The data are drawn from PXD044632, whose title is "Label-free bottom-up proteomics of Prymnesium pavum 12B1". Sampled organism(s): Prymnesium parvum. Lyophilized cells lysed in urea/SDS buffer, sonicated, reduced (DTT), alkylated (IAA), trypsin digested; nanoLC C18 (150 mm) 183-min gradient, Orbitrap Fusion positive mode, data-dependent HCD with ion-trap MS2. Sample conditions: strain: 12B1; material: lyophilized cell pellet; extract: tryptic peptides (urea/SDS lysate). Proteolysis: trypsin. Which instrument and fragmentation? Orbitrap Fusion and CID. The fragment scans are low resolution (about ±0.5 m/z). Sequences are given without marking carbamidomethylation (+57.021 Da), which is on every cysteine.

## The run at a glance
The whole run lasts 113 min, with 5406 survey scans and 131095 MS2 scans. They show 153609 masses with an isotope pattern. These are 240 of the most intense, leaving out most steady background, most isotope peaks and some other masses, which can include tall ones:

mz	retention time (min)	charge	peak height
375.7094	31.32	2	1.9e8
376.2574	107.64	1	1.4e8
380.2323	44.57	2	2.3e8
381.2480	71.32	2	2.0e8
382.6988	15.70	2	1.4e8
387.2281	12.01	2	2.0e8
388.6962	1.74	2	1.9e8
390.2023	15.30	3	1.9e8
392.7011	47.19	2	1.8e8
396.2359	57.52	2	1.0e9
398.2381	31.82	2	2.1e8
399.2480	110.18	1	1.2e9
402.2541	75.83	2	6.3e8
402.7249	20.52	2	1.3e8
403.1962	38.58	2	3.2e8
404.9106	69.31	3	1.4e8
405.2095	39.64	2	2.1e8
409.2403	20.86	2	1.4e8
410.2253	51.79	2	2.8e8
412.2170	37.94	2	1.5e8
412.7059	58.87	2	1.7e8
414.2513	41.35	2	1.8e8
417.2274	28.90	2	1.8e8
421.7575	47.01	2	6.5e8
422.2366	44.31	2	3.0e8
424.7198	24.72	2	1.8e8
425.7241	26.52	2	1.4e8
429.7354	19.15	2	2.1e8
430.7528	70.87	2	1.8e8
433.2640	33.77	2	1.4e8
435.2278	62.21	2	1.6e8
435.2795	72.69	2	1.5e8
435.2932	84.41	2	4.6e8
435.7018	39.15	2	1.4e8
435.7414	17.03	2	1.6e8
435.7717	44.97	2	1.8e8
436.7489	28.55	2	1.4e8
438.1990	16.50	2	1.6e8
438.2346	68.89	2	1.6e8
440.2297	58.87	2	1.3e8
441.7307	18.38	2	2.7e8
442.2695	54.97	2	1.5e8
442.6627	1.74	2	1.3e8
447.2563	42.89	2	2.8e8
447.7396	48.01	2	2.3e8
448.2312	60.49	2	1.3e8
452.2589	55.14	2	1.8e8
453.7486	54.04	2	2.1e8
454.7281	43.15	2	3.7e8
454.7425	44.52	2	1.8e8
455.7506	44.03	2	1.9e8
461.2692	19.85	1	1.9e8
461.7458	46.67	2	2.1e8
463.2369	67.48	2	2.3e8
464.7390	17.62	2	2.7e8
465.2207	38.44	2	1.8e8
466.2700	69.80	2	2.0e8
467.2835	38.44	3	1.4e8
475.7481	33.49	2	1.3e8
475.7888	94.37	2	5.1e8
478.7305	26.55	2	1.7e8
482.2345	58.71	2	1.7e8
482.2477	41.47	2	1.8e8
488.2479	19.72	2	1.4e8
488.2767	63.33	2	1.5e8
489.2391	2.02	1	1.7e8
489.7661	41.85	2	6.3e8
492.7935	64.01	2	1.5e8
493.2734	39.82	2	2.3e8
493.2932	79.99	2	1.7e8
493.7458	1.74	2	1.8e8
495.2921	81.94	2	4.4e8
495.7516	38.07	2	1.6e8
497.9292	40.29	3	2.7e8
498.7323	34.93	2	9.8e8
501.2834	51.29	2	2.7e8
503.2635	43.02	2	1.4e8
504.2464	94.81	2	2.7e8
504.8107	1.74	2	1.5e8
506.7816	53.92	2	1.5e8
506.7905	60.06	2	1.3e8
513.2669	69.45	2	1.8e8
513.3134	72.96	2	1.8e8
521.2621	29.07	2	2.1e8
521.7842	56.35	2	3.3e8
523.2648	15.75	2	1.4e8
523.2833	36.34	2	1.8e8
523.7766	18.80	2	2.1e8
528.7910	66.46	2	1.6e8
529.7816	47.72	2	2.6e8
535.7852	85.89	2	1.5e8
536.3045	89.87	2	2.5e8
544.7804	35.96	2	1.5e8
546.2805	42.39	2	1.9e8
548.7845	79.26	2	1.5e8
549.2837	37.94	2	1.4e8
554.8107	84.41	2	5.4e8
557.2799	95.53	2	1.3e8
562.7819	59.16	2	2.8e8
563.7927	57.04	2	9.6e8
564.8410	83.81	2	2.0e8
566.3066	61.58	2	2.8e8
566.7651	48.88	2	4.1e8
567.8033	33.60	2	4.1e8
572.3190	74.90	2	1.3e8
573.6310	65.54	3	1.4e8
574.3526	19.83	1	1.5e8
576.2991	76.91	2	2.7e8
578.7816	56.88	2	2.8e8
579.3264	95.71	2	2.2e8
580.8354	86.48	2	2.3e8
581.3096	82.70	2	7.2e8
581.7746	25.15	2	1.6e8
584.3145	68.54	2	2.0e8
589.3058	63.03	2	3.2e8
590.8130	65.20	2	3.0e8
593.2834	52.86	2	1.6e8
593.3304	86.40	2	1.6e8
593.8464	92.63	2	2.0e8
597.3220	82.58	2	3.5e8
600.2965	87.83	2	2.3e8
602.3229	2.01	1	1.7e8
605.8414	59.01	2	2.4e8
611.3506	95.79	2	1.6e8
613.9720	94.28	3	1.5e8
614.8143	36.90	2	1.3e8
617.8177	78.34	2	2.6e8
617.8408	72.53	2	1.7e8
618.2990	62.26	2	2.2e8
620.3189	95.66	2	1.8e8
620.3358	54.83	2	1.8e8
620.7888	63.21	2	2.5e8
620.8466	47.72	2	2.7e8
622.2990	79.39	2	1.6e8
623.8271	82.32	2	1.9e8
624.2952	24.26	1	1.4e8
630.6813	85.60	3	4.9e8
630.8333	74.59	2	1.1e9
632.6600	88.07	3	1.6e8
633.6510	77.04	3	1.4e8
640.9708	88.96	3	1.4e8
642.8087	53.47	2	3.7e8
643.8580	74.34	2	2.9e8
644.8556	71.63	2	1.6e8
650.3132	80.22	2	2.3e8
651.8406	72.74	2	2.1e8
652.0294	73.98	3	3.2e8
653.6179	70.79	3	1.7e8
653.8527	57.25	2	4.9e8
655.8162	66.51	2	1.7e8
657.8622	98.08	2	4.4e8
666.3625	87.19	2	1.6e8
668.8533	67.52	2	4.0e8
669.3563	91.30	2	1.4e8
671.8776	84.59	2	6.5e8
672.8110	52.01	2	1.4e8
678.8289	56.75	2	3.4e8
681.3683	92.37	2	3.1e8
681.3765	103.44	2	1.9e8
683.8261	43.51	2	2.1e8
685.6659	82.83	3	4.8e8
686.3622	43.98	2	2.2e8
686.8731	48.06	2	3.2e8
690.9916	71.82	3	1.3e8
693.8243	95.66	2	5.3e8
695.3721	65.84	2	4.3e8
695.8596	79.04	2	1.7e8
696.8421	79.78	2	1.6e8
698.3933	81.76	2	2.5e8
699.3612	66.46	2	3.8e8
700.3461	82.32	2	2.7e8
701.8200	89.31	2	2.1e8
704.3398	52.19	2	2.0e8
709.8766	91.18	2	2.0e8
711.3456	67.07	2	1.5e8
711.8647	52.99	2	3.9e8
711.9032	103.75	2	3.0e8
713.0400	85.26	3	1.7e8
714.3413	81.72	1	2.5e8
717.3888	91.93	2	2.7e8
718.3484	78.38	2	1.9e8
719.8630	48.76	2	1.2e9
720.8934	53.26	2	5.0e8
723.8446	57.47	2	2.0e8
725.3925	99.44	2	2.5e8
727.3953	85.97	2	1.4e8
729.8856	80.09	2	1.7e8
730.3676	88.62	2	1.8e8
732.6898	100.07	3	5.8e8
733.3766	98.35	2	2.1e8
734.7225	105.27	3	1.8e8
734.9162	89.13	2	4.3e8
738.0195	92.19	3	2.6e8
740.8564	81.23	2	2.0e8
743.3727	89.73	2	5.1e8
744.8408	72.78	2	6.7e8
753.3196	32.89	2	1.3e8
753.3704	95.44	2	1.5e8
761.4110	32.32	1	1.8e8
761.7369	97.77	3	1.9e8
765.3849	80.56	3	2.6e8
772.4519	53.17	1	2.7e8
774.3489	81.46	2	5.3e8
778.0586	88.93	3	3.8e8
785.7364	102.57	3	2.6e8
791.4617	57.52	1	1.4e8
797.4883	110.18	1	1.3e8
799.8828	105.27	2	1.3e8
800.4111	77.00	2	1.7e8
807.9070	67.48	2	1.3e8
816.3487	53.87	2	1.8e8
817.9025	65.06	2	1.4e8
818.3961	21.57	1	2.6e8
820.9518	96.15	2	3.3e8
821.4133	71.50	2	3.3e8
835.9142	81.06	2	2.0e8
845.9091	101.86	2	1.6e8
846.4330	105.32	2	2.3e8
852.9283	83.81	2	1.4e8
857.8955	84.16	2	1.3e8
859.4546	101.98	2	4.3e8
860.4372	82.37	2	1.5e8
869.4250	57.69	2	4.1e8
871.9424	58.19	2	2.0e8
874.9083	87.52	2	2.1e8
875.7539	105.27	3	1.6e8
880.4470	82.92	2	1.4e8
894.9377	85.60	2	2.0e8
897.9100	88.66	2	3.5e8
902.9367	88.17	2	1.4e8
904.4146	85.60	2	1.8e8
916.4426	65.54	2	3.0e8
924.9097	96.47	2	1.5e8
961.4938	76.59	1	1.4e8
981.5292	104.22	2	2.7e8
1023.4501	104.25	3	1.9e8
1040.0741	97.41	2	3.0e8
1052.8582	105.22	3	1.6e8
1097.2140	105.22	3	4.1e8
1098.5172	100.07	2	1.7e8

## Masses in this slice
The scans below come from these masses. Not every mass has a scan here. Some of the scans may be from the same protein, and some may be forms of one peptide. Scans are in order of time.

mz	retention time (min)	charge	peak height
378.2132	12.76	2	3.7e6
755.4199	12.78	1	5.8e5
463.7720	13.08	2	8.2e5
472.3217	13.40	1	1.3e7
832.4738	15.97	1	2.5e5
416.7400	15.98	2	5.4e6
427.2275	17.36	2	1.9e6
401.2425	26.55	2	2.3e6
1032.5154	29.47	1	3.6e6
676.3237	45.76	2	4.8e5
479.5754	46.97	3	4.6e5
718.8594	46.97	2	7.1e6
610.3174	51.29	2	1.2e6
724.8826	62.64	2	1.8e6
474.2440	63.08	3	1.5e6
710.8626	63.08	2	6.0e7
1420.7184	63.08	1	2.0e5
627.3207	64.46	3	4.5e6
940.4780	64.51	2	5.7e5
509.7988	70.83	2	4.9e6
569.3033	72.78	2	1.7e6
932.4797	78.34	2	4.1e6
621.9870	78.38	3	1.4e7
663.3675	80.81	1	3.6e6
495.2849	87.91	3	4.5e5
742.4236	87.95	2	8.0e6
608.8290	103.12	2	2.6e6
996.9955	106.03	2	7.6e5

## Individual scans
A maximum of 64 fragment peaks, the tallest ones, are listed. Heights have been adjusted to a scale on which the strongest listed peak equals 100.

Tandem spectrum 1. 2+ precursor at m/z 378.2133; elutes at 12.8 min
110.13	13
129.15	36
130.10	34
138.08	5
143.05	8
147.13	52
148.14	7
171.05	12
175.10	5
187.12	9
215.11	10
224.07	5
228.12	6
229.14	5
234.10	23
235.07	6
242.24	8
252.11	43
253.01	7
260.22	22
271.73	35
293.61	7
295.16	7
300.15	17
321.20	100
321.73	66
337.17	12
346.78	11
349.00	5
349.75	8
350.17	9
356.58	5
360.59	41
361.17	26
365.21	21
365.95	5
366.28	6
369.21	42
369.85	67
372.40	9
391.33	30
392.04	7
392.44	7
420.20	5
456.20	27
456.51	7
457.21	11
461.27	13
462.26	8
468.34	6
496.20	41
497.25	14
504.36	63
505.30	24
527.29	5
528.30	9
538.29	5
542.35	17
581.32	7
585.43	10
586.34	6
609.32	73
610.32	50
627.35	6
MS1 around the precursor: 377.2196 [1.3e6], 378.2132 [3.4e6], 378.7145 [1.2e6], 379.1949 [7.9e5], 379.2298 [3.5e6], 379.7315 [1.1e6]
Suggested sequence: GGHIMIK
Conf.: very high
Source protein: Translation initiation factor 5A C-terminal domain-containing protein (AB1Y20_016830, A0AB34IC86)
Marked peaks: 321.20 y5 2+, 609.32 b6, 504.36 y4, 147.13 y1, 252.11 b3, 369.21 p-H2O 2+, 496.20 b5, 129.15 y1-H2O, 391.33 y3, 505.30 y4 isotope, 234.10 b3-H2O, 260.22 y2, 365.21 b4, 497.25 b5 isotope, 110.13 H immonium, 337.17 a4, 349.75 y6 2+, 242.24 y2-H2O, 581.32 a6, 224.07 a3

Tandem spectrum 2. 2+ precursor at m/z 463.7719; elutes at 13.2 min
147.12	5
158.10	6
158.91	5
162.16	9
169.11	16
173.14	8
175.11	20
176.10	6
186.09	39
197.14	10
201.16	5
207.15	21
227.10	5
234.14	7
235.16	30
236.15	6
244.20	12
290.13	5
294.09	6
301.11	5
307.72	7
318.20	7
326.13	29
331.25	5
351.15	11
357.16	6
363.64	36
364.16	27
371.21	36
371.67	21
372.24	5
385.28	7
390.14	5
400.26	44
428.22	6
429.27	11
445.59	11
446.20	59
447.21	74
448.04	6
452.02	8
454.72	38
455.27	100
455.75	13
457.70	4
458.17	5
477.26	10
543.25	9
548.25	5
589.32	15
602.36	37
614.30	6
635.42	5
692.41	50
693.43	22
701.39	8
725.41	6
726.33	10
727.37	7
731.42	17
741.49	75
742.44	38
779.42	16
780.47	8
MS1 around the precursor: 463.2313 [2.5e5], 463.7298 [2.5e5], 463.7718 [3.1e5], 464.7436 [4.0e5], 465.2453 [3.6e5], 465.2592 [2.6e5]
Suggested sequence: no peptide assigned

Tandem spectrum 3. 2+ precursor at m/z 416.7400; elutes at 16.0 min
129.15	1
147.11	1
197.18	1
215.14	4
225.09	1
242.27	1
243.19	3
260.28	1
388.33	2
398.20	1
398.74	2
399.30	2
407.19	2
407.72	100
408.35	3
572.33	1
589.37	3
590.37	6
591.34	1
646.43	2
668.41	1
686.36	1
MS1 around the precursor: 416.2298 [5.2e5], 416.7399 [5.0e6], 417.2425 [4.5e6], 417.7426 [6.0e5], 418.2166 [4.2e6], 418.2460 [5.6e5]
Suggested sequence: ELSDKIK
Conf.: very high
Source protein: Translation initiation factor 5A C-terminal domain-containing protein (AB1Y20_016830, A0AB34IC86)
Marked peaks: 407.72 p-H2O 2+, 590.37 y5, 215.14 a2, 388.33 y3, 147.11 y1, 591.34 y5 isotope

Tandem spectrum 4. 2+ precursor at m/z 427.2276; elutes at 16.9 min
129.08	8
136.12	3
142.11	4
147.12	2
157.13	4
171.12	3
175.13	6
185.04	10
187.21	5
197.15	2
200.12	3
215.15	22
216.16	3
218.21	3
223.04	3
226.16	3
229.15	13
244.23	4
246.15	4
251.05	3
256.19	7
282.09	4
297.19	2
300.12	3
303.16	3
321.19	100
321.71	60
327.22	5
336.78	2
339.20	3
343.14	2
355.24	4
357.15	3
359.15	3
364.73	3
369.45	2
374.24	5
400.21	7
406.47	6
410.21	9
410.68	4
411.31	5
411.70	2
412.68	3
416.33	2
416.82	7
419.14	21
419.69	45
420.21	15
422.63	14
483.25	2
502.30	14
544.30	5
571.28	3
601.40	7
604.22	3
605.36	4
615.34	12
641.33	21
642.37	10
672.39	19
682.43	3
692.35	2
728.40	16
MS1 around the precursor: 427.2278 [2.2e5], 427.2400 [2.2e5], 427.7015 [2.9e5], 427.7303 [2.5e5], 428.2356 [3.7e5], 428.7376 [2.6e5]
Suggested sequence: not identified

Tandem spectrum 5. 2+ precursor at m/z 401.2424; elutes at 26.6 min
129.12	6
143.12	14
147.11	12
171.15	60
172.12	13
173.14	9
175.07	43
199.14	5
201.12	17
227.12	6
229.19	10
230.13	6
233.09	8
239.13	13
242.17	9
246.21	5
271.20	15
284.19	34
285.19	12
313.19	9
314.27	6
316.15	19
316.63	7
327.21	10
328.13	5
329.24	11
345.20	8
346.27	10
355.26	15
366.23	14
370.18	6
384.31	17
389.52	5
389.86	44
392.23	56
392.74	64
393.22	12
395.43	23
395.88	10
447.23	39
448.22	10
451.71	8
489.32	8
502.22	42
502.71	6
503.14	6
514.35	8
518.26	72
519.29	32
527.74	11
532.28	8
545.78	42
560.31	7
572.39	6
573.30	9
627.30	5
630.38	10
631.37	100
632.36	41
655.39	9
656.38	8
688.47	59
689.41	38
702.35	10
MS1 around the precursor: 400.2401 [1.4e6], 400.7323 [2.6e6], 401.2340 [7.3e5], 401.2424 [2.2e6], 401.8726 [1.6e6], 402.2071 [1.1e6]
Suggested sequence: IGLATAQK
Conf.: very high
Source protein: Elongation factor Ts, mitochondrial (AB1Y20_003886, A0AB34J8J9)
Marked peaks: 631.37 y6, 518.26 y5, 171.15 b2, 688.47 y7, 392.23 p-H2O 2+, 632.36 y6 isotope, 447.23 y4, 284.19 b3, 519.29 y5 isotope, 316.15 y6 2+, 355.26 b4, 143.12 a2, 147.11 y1, 346.27 y3, 448.22 y4 isotope, 327.21 a4, 655.39 b7, 129.12 y1-H2O

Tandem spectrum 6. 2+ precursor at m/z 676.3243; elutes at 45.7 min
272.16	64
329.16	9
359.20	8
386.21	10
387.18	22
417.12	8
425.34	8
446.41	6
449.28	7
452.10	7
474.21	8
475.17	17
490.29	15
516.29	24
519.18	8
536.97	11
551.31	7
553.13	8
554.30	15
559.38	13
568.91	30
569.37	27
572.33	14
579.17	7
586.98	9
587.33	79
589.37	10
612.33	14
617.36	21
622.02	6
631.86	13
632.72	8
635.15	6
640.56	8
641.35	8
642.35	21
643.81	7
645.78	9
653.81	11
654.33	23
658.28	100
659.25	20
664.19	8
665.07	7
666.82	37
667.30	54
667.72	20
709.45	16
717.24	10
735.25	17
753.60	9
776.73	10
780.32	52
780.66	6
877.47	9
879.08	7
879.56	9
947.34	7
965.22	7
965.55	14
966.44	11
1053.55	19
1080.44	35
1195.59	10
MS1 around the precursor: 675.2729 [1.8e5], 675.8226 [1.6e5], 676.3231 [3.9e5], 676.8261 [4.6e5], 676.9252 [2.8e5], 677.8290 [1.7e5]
Suggested sequence: GVAASSVYTEDPR
Conf.: very high
Source protein: Cilia-and flagella-associated protein 96 (AB1Y20_019646, A0AB34JRN5)
Marked peaks: 272.16 y2, 667.30 p-H2O 2+, 780.32 y6, 1080.44 b11, 516.29 y4, 387.18 y3, 617.36 y5, 1053.55 y9, 735.25 b8, 554.30 b7-H2O, 572.33 b7, 965.55 b10, 966.44 y8, 1195.59 y11, 386.21 b5, 879.56 y7, 947.34 b10-H2O

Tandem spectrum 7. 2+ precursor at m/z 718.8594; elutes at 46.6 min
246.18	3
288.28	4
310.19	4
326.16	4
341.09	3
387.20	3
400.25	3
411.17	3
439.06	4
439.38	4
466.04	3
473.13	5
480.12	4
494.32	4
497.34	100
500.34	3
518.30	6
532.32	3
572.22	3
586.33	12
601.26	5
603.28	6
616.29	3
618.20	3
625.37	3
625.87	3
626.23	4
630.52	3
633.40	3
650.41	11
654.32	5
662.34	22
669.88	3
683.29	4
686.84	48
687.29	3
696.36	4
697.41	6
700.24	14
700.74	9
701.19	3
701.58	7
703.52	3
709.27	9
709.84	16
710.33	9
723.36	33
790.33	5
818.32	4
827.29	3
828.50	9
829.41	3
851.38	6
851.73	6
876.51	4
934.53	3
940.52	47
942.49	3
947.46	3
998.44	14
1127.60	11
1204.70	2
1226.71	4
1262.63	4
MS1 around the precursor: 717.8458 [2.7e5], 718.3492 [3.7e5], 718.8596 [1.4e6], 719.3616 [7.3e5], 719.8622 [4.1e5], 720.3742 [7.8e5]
Suggested sequence: LPVEM(+15.99)QPEPPGAR
Conf.: very high
Source protein: Translation initiation factor 5A C-terminal domain-containing protein (AB1Y20_016830, A0AB34IC86)
Marked peaks: 497.34 y5, 940.52 b8, 723.36 y7, 662.34 y12 2+, 709.84 p-H2O 2+, 998.44 y9, 586.33 b5, 1127.60 y10, 851.38 y8, 697.41 b6-NH3, 1226.71 y11, 439.38 b4, 696.36 b6-H2O, 1262.63 b12, 310.19 b3, 400.25 y4, 246.18 y2

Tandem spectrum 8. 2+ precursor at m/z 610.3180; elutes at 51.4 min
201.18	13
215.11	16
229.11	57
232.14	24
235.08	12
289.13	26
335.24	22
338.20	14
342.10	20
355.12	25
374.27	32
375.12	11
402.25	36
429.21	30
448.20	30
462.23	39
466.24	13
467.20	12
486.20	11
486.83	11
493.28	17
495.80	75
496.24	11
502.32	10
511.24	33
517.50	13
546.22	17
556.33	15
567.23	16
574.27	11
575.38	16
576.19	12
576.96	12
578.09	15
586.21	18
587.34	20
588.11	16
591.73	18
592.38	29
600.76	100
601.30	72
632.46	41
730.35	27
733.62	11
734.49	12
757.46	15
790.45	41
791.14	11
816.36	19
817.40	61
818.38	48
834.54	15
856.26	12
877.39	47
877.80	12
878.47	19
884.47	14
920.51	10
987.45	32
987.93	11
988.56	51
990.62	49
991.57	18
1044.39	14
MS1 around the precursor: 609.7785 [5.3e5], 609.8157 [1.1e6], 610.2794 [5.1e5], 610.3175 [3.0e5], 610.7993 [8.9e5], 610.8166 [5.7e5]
Suggested sequence: VEISGTGIGETR isolated at M+1
Conf.: very high
Source protein: Uncharacterized protein (AB1Y20_018492, A0AB34JQ29)
Marked peaks: 600.76 p-H2O 2+, 495.80 y10 2+, 229.11 b2, 990.62 y10, 877.39 y9, 790.45 y8, 632.46 y6, 462.23 y4, 429.21 b4, 342.10 b3, 587.34 b6, 991.57 y10 isotope, 575.38 y5, 757.46 b8, 201.18 a2, 486.20 b5

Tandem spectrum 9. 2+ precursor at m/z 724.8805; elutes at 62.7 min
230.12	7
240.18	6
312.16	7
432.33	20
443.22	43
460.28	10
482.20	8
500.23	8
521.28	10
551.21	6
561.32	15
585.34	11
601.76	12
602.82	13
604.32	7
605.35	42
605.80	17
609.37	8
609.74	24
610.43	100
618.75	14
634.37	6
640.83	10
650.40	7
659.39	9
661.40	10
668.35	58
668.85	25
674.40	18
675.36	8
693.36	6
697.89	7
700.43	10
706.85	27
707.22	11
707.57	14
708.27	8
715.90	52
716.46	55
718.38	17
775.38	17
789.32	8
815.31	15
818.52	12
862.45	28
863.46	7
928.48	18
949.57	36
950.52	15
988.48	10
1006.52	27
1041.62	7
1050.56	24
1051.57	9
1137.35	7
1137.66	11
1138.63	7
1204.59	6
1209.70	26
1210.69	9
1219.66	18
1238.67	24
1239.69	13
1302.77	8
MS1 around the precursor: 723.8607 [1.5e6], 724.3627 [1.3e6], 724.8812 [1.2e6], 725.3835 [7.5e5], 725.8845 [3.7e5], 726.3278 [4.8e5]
Suggested sequence: LPTSTSSTLESVAR
Conf.: very high
Source protein: O-acyltransferase WSD1 C-terminal domain-containing protein (AB1Y20_010061, A0AB34K627)
Marked peaks: 668.35 y13 2+, 715.90 p-H2O 2+, 949.57 y9, 862.45 y8, 1238.67 y12, 1050.56 y10, 432.33 y4, 674.40 y6 or b7, 775.38 b8 or y7, 950.52 y9 isotope, 561.32 y5, 1239.69 y12 isotope, 1137.66 y11, 1051.57 y10 isotope, 482.20 b5-H2O, 500.23 b5, 1138.63 y11 isotope, 312.16 b3, 863.46 y8 isotope

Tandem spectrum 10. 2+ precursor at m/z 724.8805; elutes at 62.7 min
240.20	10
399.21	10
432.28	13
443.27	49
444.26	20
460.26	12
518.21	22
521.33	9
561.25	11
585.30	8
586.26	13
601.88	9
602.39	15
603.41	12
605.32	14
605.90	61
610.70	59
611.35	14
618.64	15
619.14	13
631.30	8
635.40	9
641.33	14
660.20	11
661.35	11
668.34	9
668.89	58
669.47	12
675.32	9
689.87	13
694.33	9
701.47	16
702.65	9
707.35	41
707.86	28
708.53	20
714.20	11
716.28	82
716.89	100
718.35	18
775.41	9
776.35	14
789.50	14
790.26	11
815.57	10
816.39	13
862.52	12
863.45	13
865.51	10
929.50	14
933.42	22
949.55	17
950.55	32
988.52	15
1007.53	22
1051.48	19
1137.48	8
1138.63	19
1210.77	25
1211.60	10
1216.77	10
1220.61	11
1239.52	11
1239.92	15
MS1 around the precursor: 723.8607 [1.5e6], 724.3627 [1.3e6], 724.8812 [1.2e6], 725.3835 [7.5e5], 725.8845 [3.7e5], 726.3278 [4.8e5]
Same precursor as scan 9 and at about the same time. The peaks in common include scan 9's y4, y5, y8, y9, y11 and y13 2+.
Suggested sequence: LPTSTSSTLESVAR
Conf.: very high
Source protein: O-acyltransferase WSD1 C-terminal domain-containing protein (AB1Y20_010061, A0AB34K627)
Marked peaks: 716.28 p-H2O 2+, 949.55 y9, 432.28 y4, 862.52 y8, 561.25 y5, 1220.61 y12-H2O, 399.21 b4, 775.41 y7 or b8, 668.34 y13 2+, 1137.48 y11

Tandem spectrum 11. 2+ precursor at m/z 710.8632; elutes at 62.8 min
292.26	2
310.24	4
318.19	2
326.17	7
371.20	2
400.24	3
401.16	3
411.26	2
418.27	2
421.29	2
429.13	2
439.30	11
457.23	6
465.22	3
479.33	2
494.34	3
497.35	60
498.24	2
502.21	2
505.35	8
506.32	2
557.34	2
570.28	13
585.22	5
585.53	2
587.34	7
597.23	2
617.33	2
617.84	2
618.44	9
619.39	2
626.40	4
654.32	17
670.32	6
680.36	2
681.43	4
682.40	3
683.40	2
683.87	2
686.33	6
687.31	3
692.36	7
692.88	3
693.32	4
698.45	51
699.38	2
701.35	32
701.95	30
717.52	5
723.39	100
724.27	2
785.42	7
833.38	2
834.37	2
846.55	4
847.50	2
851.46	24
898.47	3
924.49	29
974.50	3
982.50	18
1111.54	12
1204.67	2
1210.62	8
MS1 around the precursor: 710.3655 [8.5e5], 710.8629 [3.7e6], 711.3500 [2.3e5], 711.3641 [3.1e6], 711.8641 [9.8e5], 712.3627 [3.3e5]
Against scan 7, this peptide measures about 15.99 Da lighter. The peaks in common include that scan's b3, b4, y4, y5, y7 and y8. Moved by the same mass: that scan's b5 to 570.28, b8 to 924.49, y9 to 982.50, y10 to 1111.54, y11 to 1210.62.
Suggested sequence: LPVEMQPEPPGAR
Conf.: very high
Source protein: Translation initiation factor 5A C-terminal domain-containing protein (AB1Y20_016830, A0AB34IC86)
Marked peaks: 723.39 y7, 497.35 y5, 698.45 b6, 701.95 p-H2O 2+, 924.49 b8, 851.46 y8, 982.50 y9, 654.32 y12 2+, 570.28 b5, 1111.54 y10, 439.30 b4, 1210.62 y11, 626.40 y6, 681.43 b6-NH3, 310.24 b3, 400.24 y4, 498.24 y5 isotope, 479.33 y5-H2O, 833.38 y8-H2O, 680.36 b6-H2O, 292.26 b3-H2O, 421.29 b4-H2O, 699.38 b6 isotope, 724.27 y7 isotope

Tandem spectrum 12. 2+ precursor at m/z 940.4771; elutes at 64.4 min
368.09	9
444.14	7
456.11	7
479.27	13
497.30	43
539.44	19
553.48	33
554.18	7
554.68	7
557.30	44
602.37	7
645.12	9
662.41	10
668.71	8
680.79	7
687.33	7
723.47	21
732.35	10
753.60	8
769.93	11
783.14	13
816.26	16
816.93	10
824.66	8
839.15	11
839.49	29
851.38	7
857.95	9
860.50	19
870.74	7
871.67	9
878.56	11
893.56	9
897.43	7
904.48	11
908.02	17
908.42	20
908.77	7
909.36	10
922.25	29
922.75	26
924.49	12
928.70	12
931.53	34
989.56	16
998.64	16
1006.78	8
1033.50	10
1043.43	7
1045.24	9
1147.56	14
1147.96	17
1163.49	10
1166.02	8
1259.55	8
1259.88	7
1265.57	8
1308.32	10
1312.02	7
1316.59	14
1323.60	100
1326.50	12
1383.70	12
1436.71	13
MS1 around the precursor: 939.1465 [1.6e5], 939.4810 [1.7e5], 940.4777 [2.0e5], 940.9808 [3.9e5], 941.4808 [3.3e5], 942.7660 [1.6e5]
Against scan 7, this peptide measures about 443.24 Da heavier. The peaks in common include scan 7's y5, y7, y8 and y12 2+. Shifted by that mass: that scan's b3 to 753.60 (b7 here), b8 to 1383.70 (b12 here).
Suggested sequence: SDLKLPVEM(+15.99)QPEPPGAR
Conf.: very high
Source protein: Translation initiation factor 5A C-terminal domain-containing protein (AB1Y20_016830, A0AB34IC86)
Marked peaks: 1323.60 y12, 557.30 b5, 497.30 y5, 931.53 p-H2O 2+, 839.49 y15 2+, 723.47 y7, 479.27 y5-H2O, 1436.71 y13, 783.14 y14 2+, 1383.70 b12, 662.41 y12 2+, 753.60 b7, 851.38 y8, 444.14 b4

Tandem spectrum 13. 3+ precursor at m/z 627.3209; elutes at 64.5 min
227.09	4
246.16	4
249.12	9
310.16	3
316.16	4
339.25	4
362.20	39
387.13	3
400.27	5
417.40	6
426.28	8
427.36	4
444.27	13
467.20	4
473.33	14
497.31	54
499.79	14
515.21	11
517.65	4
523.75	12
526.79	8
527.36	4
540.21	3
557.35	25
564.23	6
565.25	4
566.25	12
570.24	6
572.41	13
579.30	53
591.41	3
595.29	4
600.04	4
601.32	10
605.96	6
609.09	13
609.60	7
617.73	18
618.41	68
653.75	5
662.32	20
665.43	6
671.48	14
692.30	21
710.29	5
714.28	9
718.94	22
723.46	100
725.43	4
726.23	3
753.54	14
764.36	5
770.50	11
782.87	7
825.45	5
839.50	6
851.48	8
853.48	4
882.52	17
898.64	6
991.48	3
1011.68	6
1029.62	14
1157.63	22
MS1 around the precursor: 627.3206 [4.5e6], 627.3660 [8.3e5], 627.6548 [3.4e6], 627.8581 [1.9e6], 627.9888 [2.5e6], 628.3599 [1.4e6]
The same neutral mass as scan 12, in a different charge state and at about the same time. The peaks in common include scan 12's b5, b7, y5, y7, y8, y12 2+, y14 2+ and y15 2+.
Suggested sequence: SDLKLPVEM(+15.99)QPEPPGAR
Conf.: very high
Source protein: Translation initiation factor 5A C-terminal domain-containing protein (AB1Y20_016830, A0AB34IC86)
Marked peaks: 723.46 y7, 497.31 y5, 579.30 b10 2+, 362.20 y7 2+, 557.35 b5, 1157.63 b10, 718.94 y13 2+, 692.30 b12 2+, 662.32 y12 2+, 882.52 b8, 1029.62 b9, 499.79 y9 2+, 753.54 b7, 444.27 b4, 515.21 b9 2+, 249.12 y5 2+, 426.28 y8 2+ or b4-H2O, 851.48 y8, 782.87 y14 2+, 839.50 y15 2+, 564.23 y10 2+, 400.27 y4, 316.16 b3, 246.16 y2, 853.48 b16 2+

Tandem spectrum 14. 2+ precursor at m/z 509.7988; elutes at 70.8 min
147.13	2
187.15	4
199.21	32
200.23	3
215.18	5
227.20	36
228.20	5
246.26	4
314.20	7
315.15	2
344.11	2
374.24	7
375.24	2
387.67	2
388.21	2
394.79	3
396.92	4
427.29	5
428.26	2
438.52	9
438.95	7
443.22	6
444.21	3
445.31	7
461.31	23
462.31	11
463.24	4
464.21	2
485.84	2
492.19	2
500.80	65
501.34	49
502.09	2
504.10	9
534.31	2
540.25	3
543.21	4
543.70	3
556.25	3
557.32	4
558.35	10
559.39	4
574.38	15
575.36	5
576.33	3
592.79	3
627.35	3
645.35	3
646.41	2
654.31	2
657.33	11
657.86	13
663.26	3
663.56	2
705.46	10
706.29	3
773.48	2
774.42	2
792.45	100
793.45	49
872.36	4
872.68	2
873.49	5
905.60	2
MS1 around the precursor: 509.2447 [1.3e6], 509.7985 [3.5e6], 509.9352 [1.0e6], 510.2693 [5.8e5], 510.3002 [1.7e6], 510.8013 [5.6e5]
Suggested sequence: LLSMISQVK
Conf.: very high
Source protein: Farnesyl pyrophosphate synthase (AB1Y20_001521, A0AB34KC95)
Marked peaks: 792.45 y7, 500.80 p-H2O 2+, 793.45 y7 isotope, 227.20 b2, 199.21 a2, 461.31 y4, 574.38 y5, 705.46 y6, 558.35 b5, 314.20 b3, 374.24 y3, 445.31 b4, 443.22 y4-H2O, 427.29 b4-H2O, 575.36 y5 isotope, 559.39 b5 isotope, 246.26 y2, 557.32 y5-NH3, 540.25 b5-H2O, 645.35 b6, 706.29 y6 isotope, 627.35 b6-H2O, 905.60 y8, 773.48 b7, 428.26 b4-H2O isotope, 147.13 y1, 375.24 y3 isotope

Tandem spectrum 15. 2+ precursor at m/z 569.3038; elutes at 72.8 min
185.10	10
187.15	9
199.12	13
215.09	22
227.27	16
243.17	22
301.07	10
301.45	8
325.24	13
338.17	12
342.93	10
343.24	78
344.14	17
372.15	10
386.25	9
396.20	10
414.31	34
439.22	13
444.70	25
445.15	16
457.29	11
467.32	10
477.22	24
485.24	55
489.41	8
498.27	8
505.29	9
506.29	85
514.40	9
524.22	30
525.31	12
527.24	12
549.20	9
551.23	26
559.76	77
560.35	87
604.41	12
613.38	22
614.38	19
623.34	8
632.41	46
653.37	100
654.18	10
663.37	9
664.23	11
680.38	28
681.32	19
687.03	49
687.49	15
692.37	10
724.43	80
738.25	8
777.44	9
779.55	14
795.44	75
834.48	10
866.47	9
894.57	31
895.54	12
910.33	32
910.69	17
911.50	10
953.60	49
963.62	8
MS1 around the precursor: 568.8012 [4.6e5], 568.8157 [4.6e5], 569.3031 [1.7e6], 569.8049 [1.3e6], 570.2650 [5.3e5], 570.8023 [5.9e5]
Suggested sequence: AISAAAFYPAR
Conf.: very high
Source protein: Cilia-and flagella-associated protein 96 (AB1Y20_019646, A0AB34JRN5)
Marked peaks: 653.37 y5, 560.35 p-H2O 2+, 506.29 y4, 724.43 y6, 343.24 y3 or b4, 795.44 y7, 485.24 b6, 953.60 y9, 632.41 b7, 414.31 b5, 325.24 b4-H2O or y3-H2O, 604.41 a7, 467.32 b6-H2O, 396.20 b5-H2O, 185.10 b2, 654.18 y5 isotope, 777.44 b8-H2O, 866.47 y8, 963.62 b10, 489.41 y4-NH3

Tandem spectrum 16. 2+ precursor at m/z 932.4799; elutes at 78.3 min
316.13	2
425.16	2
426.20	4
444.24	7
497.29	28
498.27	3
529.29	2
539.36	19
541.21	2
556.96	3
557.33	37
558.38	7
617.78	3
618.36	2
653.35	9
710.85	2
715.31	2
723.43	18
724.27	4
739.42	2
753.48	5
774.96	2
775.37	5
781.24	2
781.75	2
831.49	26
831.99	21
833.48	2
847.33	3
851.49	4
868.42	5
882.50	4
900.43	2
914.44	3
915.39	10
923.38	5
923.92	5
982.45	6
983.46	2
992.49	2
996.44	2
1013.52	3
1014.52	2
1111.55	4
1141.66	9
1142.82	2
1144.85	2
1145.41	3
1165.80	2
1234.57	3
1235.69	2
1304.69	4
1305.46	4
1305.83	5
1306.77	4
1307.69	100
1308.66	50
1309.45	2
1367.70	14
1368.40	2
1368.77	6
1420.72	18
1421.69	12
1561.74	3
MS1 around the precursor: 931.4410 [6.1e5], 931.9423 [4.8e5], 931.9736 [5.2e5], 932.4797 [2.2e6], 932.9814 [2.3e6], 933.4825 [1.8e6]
Relative to scan 12, this peptide measures about 15.99 Da lighter. Shared peaks include that scan's b4, b5, b7, y5, y7 and y8. Shifted by that mass, divided by the ion's charge: that scan's b12 to 1367.70, y12 to 1307.69, y13 to 1420.72, y15 2+ to 831.49.
Suggested sequence: SDLKLPVEMQPEPPGAR
Conf.: very high
Source protein: Translation initiation factor 5A C-terminal domain-containing protein (AB1Y20_016830, A0AB34IC86)
Marked peaks: 1307.69 y12, 1308.66 y12 isotope, 557.33 b5, 497.29 y5, 831.49 y15 2+, 539.36 b5-H2O, 1420.72 y13, 723.43 y7, 1367.70 b12, 1421.69 y13 isotope, 1141.66 b10, 444.24 b4, 558.38 b5 isotope, 982.45 y9, 753.48 b7, 1111.55 y10, 724.27 y7 isotope, 851.49 y8, 882.50 b8, 1013.52 b9, 498.27 y5 isotope, 1561.74 b14, 983.46 y9 isotope, 529.29 a5, 1014.52 b9 isotope, 710.85 y13 2+, 316.13 b3, 1142.82 b10 isotope, 833.48 y8-H2O

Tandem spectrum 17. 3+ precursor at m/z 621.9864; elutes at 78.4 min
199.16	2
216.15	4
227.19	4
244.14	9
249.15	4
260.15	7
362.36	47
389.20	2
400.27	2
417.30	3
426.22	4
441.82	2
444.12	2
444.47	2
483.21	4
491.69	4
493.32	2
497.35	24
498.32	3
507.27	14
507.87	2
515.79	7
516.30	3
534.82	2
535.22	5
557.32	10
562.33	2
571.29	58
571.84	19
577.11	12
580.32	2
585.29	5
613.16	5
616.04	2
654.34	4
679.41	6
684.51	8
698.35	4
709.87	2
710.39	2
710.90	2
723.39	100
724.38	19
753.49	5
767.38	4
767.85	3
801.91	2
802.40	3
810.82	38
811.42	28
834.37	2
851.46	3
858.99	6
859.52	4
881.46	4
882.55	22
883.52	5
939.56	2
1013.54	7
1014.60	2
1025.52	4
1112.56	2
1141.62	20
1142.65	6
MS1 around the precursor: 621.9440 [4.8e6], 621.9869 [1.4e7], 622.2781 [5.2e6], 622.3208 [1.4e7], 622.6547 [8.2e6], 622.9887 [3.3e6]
The same neutral mass as scan 16, at another charge and at about the same time. Recurring here: scan 16's b7, b8, b9, b10, y5, y7, y8 and y13 2+.
Suggested sequence: SDLKLPVEMQPEPPGAR
Conf.: very high
Source protein: Translation initiation factor 5A C-terminal domain-containing protein (AB1Y20_016830, A0AB34IC86)
Marked peaks: 723.39 y7, 571.29 b10 2+, 362.36 y7 2+, 497.35 y5, 882.55 b8, 1141.62 b10, 724.38 y7 isotope, 507.27 b9 2+, 557.32 b5, 684.51 b12 2+, 1013.54 b9, 1142.65 b10 isotope, 753.49 b7, 883.52 b8 isotope, 491.69 y9 2+, 249.15 y5 2+, 851.46 y8, 400.27 y4, 441.82 b8 2+, 1014.60 b9 isotope, 710.90 y13 2+

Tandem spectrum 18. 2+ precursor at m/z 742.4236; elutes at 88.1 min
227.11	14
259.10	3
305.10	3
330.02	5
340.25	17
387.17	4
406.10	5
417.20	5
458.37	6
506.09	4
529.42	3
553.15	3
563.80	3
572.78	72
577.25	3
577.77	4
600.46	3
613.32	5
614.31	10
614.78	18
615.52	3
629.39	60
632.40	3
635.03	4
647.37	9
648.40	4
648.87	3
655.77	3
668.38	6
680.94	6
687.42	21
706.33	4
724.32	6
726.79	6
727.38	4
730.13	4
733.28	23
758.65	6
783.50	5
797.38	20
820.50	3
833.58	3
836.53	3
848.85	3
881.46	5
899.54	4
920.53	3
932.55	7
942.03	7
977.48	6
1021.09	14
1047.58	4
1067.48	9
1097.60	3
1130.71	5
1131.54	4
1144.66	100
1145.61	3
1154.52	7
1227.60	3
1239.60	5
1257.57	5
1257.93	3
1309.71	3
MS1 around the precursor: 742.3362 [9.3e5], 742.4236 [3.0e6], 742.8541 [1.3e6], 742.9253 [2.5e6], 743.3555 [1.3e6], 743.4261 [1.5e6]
Suggested sequence: ILLPDSSASAAALVR
Conf.: very high
Source protein: Uroporphyrinogen decarboxylase (AB1Y20_015118, A0AB34JZU2)
Marked peaks: 1144.66 y12, 572.78 y12 2+, 629.39 y13 2+, 733.28 p-H2O 2+, 687.42 y7, 797.38 b8, 340.25 b3, 227.11 b2, 932.55 y10, 458.37 y4, 1239.60 y13-H2O, 1047.58 y11, 387.17 y3, 1309.71 b14, 1097.60 b12, 529.42 y5, 1145.61 y12 isotope, 600.46 y6

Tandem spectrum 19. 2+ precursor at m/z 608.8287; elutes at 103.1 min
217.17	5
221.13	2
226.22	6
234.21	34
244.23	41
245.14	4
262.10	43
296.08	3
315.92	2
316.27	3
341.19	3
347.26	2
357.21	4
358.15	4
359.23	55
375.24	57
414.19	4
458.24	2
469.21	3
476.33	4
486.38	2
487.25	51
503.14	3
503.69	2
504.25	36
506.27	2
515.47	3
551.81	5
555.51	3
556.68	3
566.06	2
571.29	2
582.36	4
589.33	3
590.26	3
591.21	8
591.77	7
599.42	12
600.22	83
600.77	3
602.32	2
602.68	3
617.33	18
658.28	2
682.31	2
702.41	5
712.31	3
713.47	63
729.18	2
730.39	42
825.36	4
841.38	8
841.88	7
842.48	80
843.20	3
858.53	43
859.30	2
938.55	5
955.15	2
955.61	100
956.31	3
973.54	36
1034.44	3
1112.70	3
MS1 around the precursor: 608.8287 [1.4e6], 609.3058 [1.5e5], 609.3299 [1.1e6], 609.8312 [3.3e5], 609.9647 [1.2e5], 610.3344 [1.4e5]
Suggested sequence: NFLELLQDPK
Conf.: very high
Source protein: Uroporphyrinogen decarboxylase (AB1Y20_015118, A0AB34JZU2)
Marked peaks: 955.61 y8, 842.48 y7, 713.47 y6, 375.24 b3, 359.23 y3, 487.25 y4, 858.53 b7, 262.10 b2, 730.39 b6, 244.23 y2, 973.54 b8, 504.25 b4, 234.21 a2, 617.33 b5, 599.42 b5-H2O, 841.38 b7-NH3, 226.22 y2-H2O, 702.41 a6, 938.55 y8-NH3, 551.81 y9 2+, 582.36 y5-H2O, 476.33 a4, 341.19 y3-H2O, 589.33 a5, 486.38 b4-H2O, 347.26 a3

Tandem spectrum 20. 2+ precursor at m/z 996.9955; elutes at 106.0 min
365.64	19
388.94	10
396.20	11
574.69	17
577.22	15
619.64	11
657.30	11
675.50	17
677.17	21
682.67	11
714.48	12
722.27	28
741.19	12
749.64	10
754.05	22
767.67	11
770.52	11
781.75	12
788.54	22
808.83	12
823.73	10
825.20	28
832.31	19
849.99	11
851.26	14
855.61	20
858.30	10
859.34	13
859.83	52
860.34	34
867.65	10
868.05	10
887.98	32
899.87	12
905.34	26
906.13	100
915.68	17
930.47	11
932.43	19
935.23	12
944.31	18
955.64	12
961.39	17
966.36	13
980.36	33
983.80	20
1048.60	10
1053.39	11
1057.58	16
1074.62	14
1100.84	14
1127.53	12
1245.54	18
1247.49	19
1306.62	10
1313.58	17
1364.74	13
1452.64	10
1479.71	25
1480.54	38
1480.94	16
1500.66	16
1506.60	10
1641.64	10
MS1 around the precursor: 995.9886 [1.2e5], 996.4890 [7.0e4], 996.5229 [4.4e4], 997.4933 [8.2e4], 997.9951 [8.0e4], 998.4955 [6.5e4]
Suggested sequence: VETYDISHLHGTHTVGAR
Conf.: low
Source protein: DNA helicase (AB1Y20_005696, A0AB34J0H7), if the peptide is right
Marked peaks: 1500.66 y14, 741.19 y7, 1048.60 y10

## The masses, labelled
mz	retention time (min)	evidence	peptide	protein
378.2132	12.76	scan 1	GGHIMIK	Translation initiation factor 5A C-terminal domain-containing protein (A0AB34IC86)
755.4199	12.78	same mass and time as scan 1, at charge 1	GGHIMIK	Translation initiation factor 5A C-terminal domain-containing protein (A0AB34IC86)
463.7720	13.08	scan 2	not assigned	-
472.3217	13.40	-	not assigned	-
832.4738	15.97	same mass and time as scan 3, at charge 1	ELSDKIK	Translation initiation factor 5A C-terminal domain-containing protein (A0AB34IC86)
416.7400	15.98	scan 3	ELSDKIK	Translation initiation factor 5A C-terminal domain-containing protein (A0AB34IC86)
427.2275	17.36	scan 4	not assigned	-
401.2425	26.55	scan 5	IGLATAQK	Elongation factor Ts, mitochondrial (A0AB34J8J9)
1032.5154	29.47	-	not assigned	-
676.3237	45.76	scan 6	GVAASSVYTEDPR	Cilia-and flagella-associated protein 96 (A0AB34JRN5)
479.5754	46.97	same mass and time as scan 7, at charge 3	LPVEM(+15.99)QPEPPGAR	Translation initiation factor 5A C-terminal domain-containing protein (A0AB34IC86)
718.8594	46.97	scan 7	LPVEM(+15.99)QPEPPGAR	Translation initiation factor 5A C-terminal domain-containing protein (A0AB34IC86)
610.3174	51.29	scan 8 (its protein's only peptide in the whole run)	VEISGTGIGETR isolated at M+1	Uncharacterized protein (A0AB34JQ29) (rests on one peptide)
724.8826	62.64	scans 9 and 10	LPTSTSSTLESVAR	O-acyltransferase WSD1 C-terminal domain-containing protein (A0AB34K627)
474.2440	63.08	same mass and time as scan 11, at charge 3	LPVEMQPEPPGAR	Translation initiation factor 5A C-terminal domain-containing protein (A0AB34IC86)
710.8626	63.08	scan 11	LPVEMQPEPPGAR	Translation initiation factor 5A C-terminal domain-containing protein (A0AB34IC86)
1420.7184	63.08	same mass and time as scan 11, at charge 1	LPVEMQPEPPGAR	Translation initiation factor 5A C-terminal domain-containing protein (A0AB34IC86)
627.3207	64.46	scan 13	SDLKLPVEM(+15.99)QPEPPGAR	Translation initiation factor 5A C-terminal domain-containing protein (A0AB34IC86)
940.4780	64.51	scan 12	SDLKLPVEM(+15.99)QPEPPGAR	Translation initiation factor 5A C-terminal domain-containing protein (A0AB34IC86)
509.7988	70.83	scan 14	LLSMISQVK	Farnesyl pyrophosphate synthase (A0AB34KC95)
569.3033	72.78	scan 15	AISAAAFYPAR	Cilia-and flagella-associated protein 96 (A0AB34JRN5)
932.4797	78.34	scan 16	SDLKLPVEMQPEPPGAR	Translation initiation factor 5A C-terminal domain-containing protein (A0AB34IC86)
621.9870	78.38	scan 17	SDLKLPVEMQPEPPGAR	Translation initiation factor 5A C-terminal domain-containing protein (A0AB34IC86)
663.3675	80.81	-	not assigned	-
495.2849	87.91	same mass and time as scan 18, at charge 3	ILLPDSSASAAALVR	Uroporphyrinogen decarboxylase (A0AB34JZU2)
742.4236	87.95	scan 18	ILLPDSSASAAALVR	Uroporphyrinogen decarboxylase (A0AB34JZU2)
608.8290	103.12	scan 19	NFLELLQDPK	Uroporphyrinogen decarboxylase (A0AB34JZU2)
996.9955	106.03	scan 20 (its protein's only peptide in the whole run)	VETYDISHLHGTHTVGAR (only a guess)	DNA helicase (A0AB34J0H7), if the peptide is right (rests on one peptide)

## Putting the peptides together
- Scans 1, 3, 7, 11, 12, 13, 16 and 17: 4 peptides of Translation initiation factor 5A C-terminal domain-containing protein (AB1Y20_016830, A0AB34IC86). These scans cover residues 72-78 and 155-178 of its 210 residues.
- Scans 6 and 15: 2 peptides of Cilia-and flagella-associated protein 96 (AB1Y20_019646, A0AB34JRN5). These scans cover residues 232-244 and 257-267 of its 333 residues.
- Scans 18 and 19: 2 peptides of Uroporphyrinogen decarboxylase (AB1Y20_015118, A0AB34JZU2). These scans cover residues 116-125 and 183-197 of its 427 residues.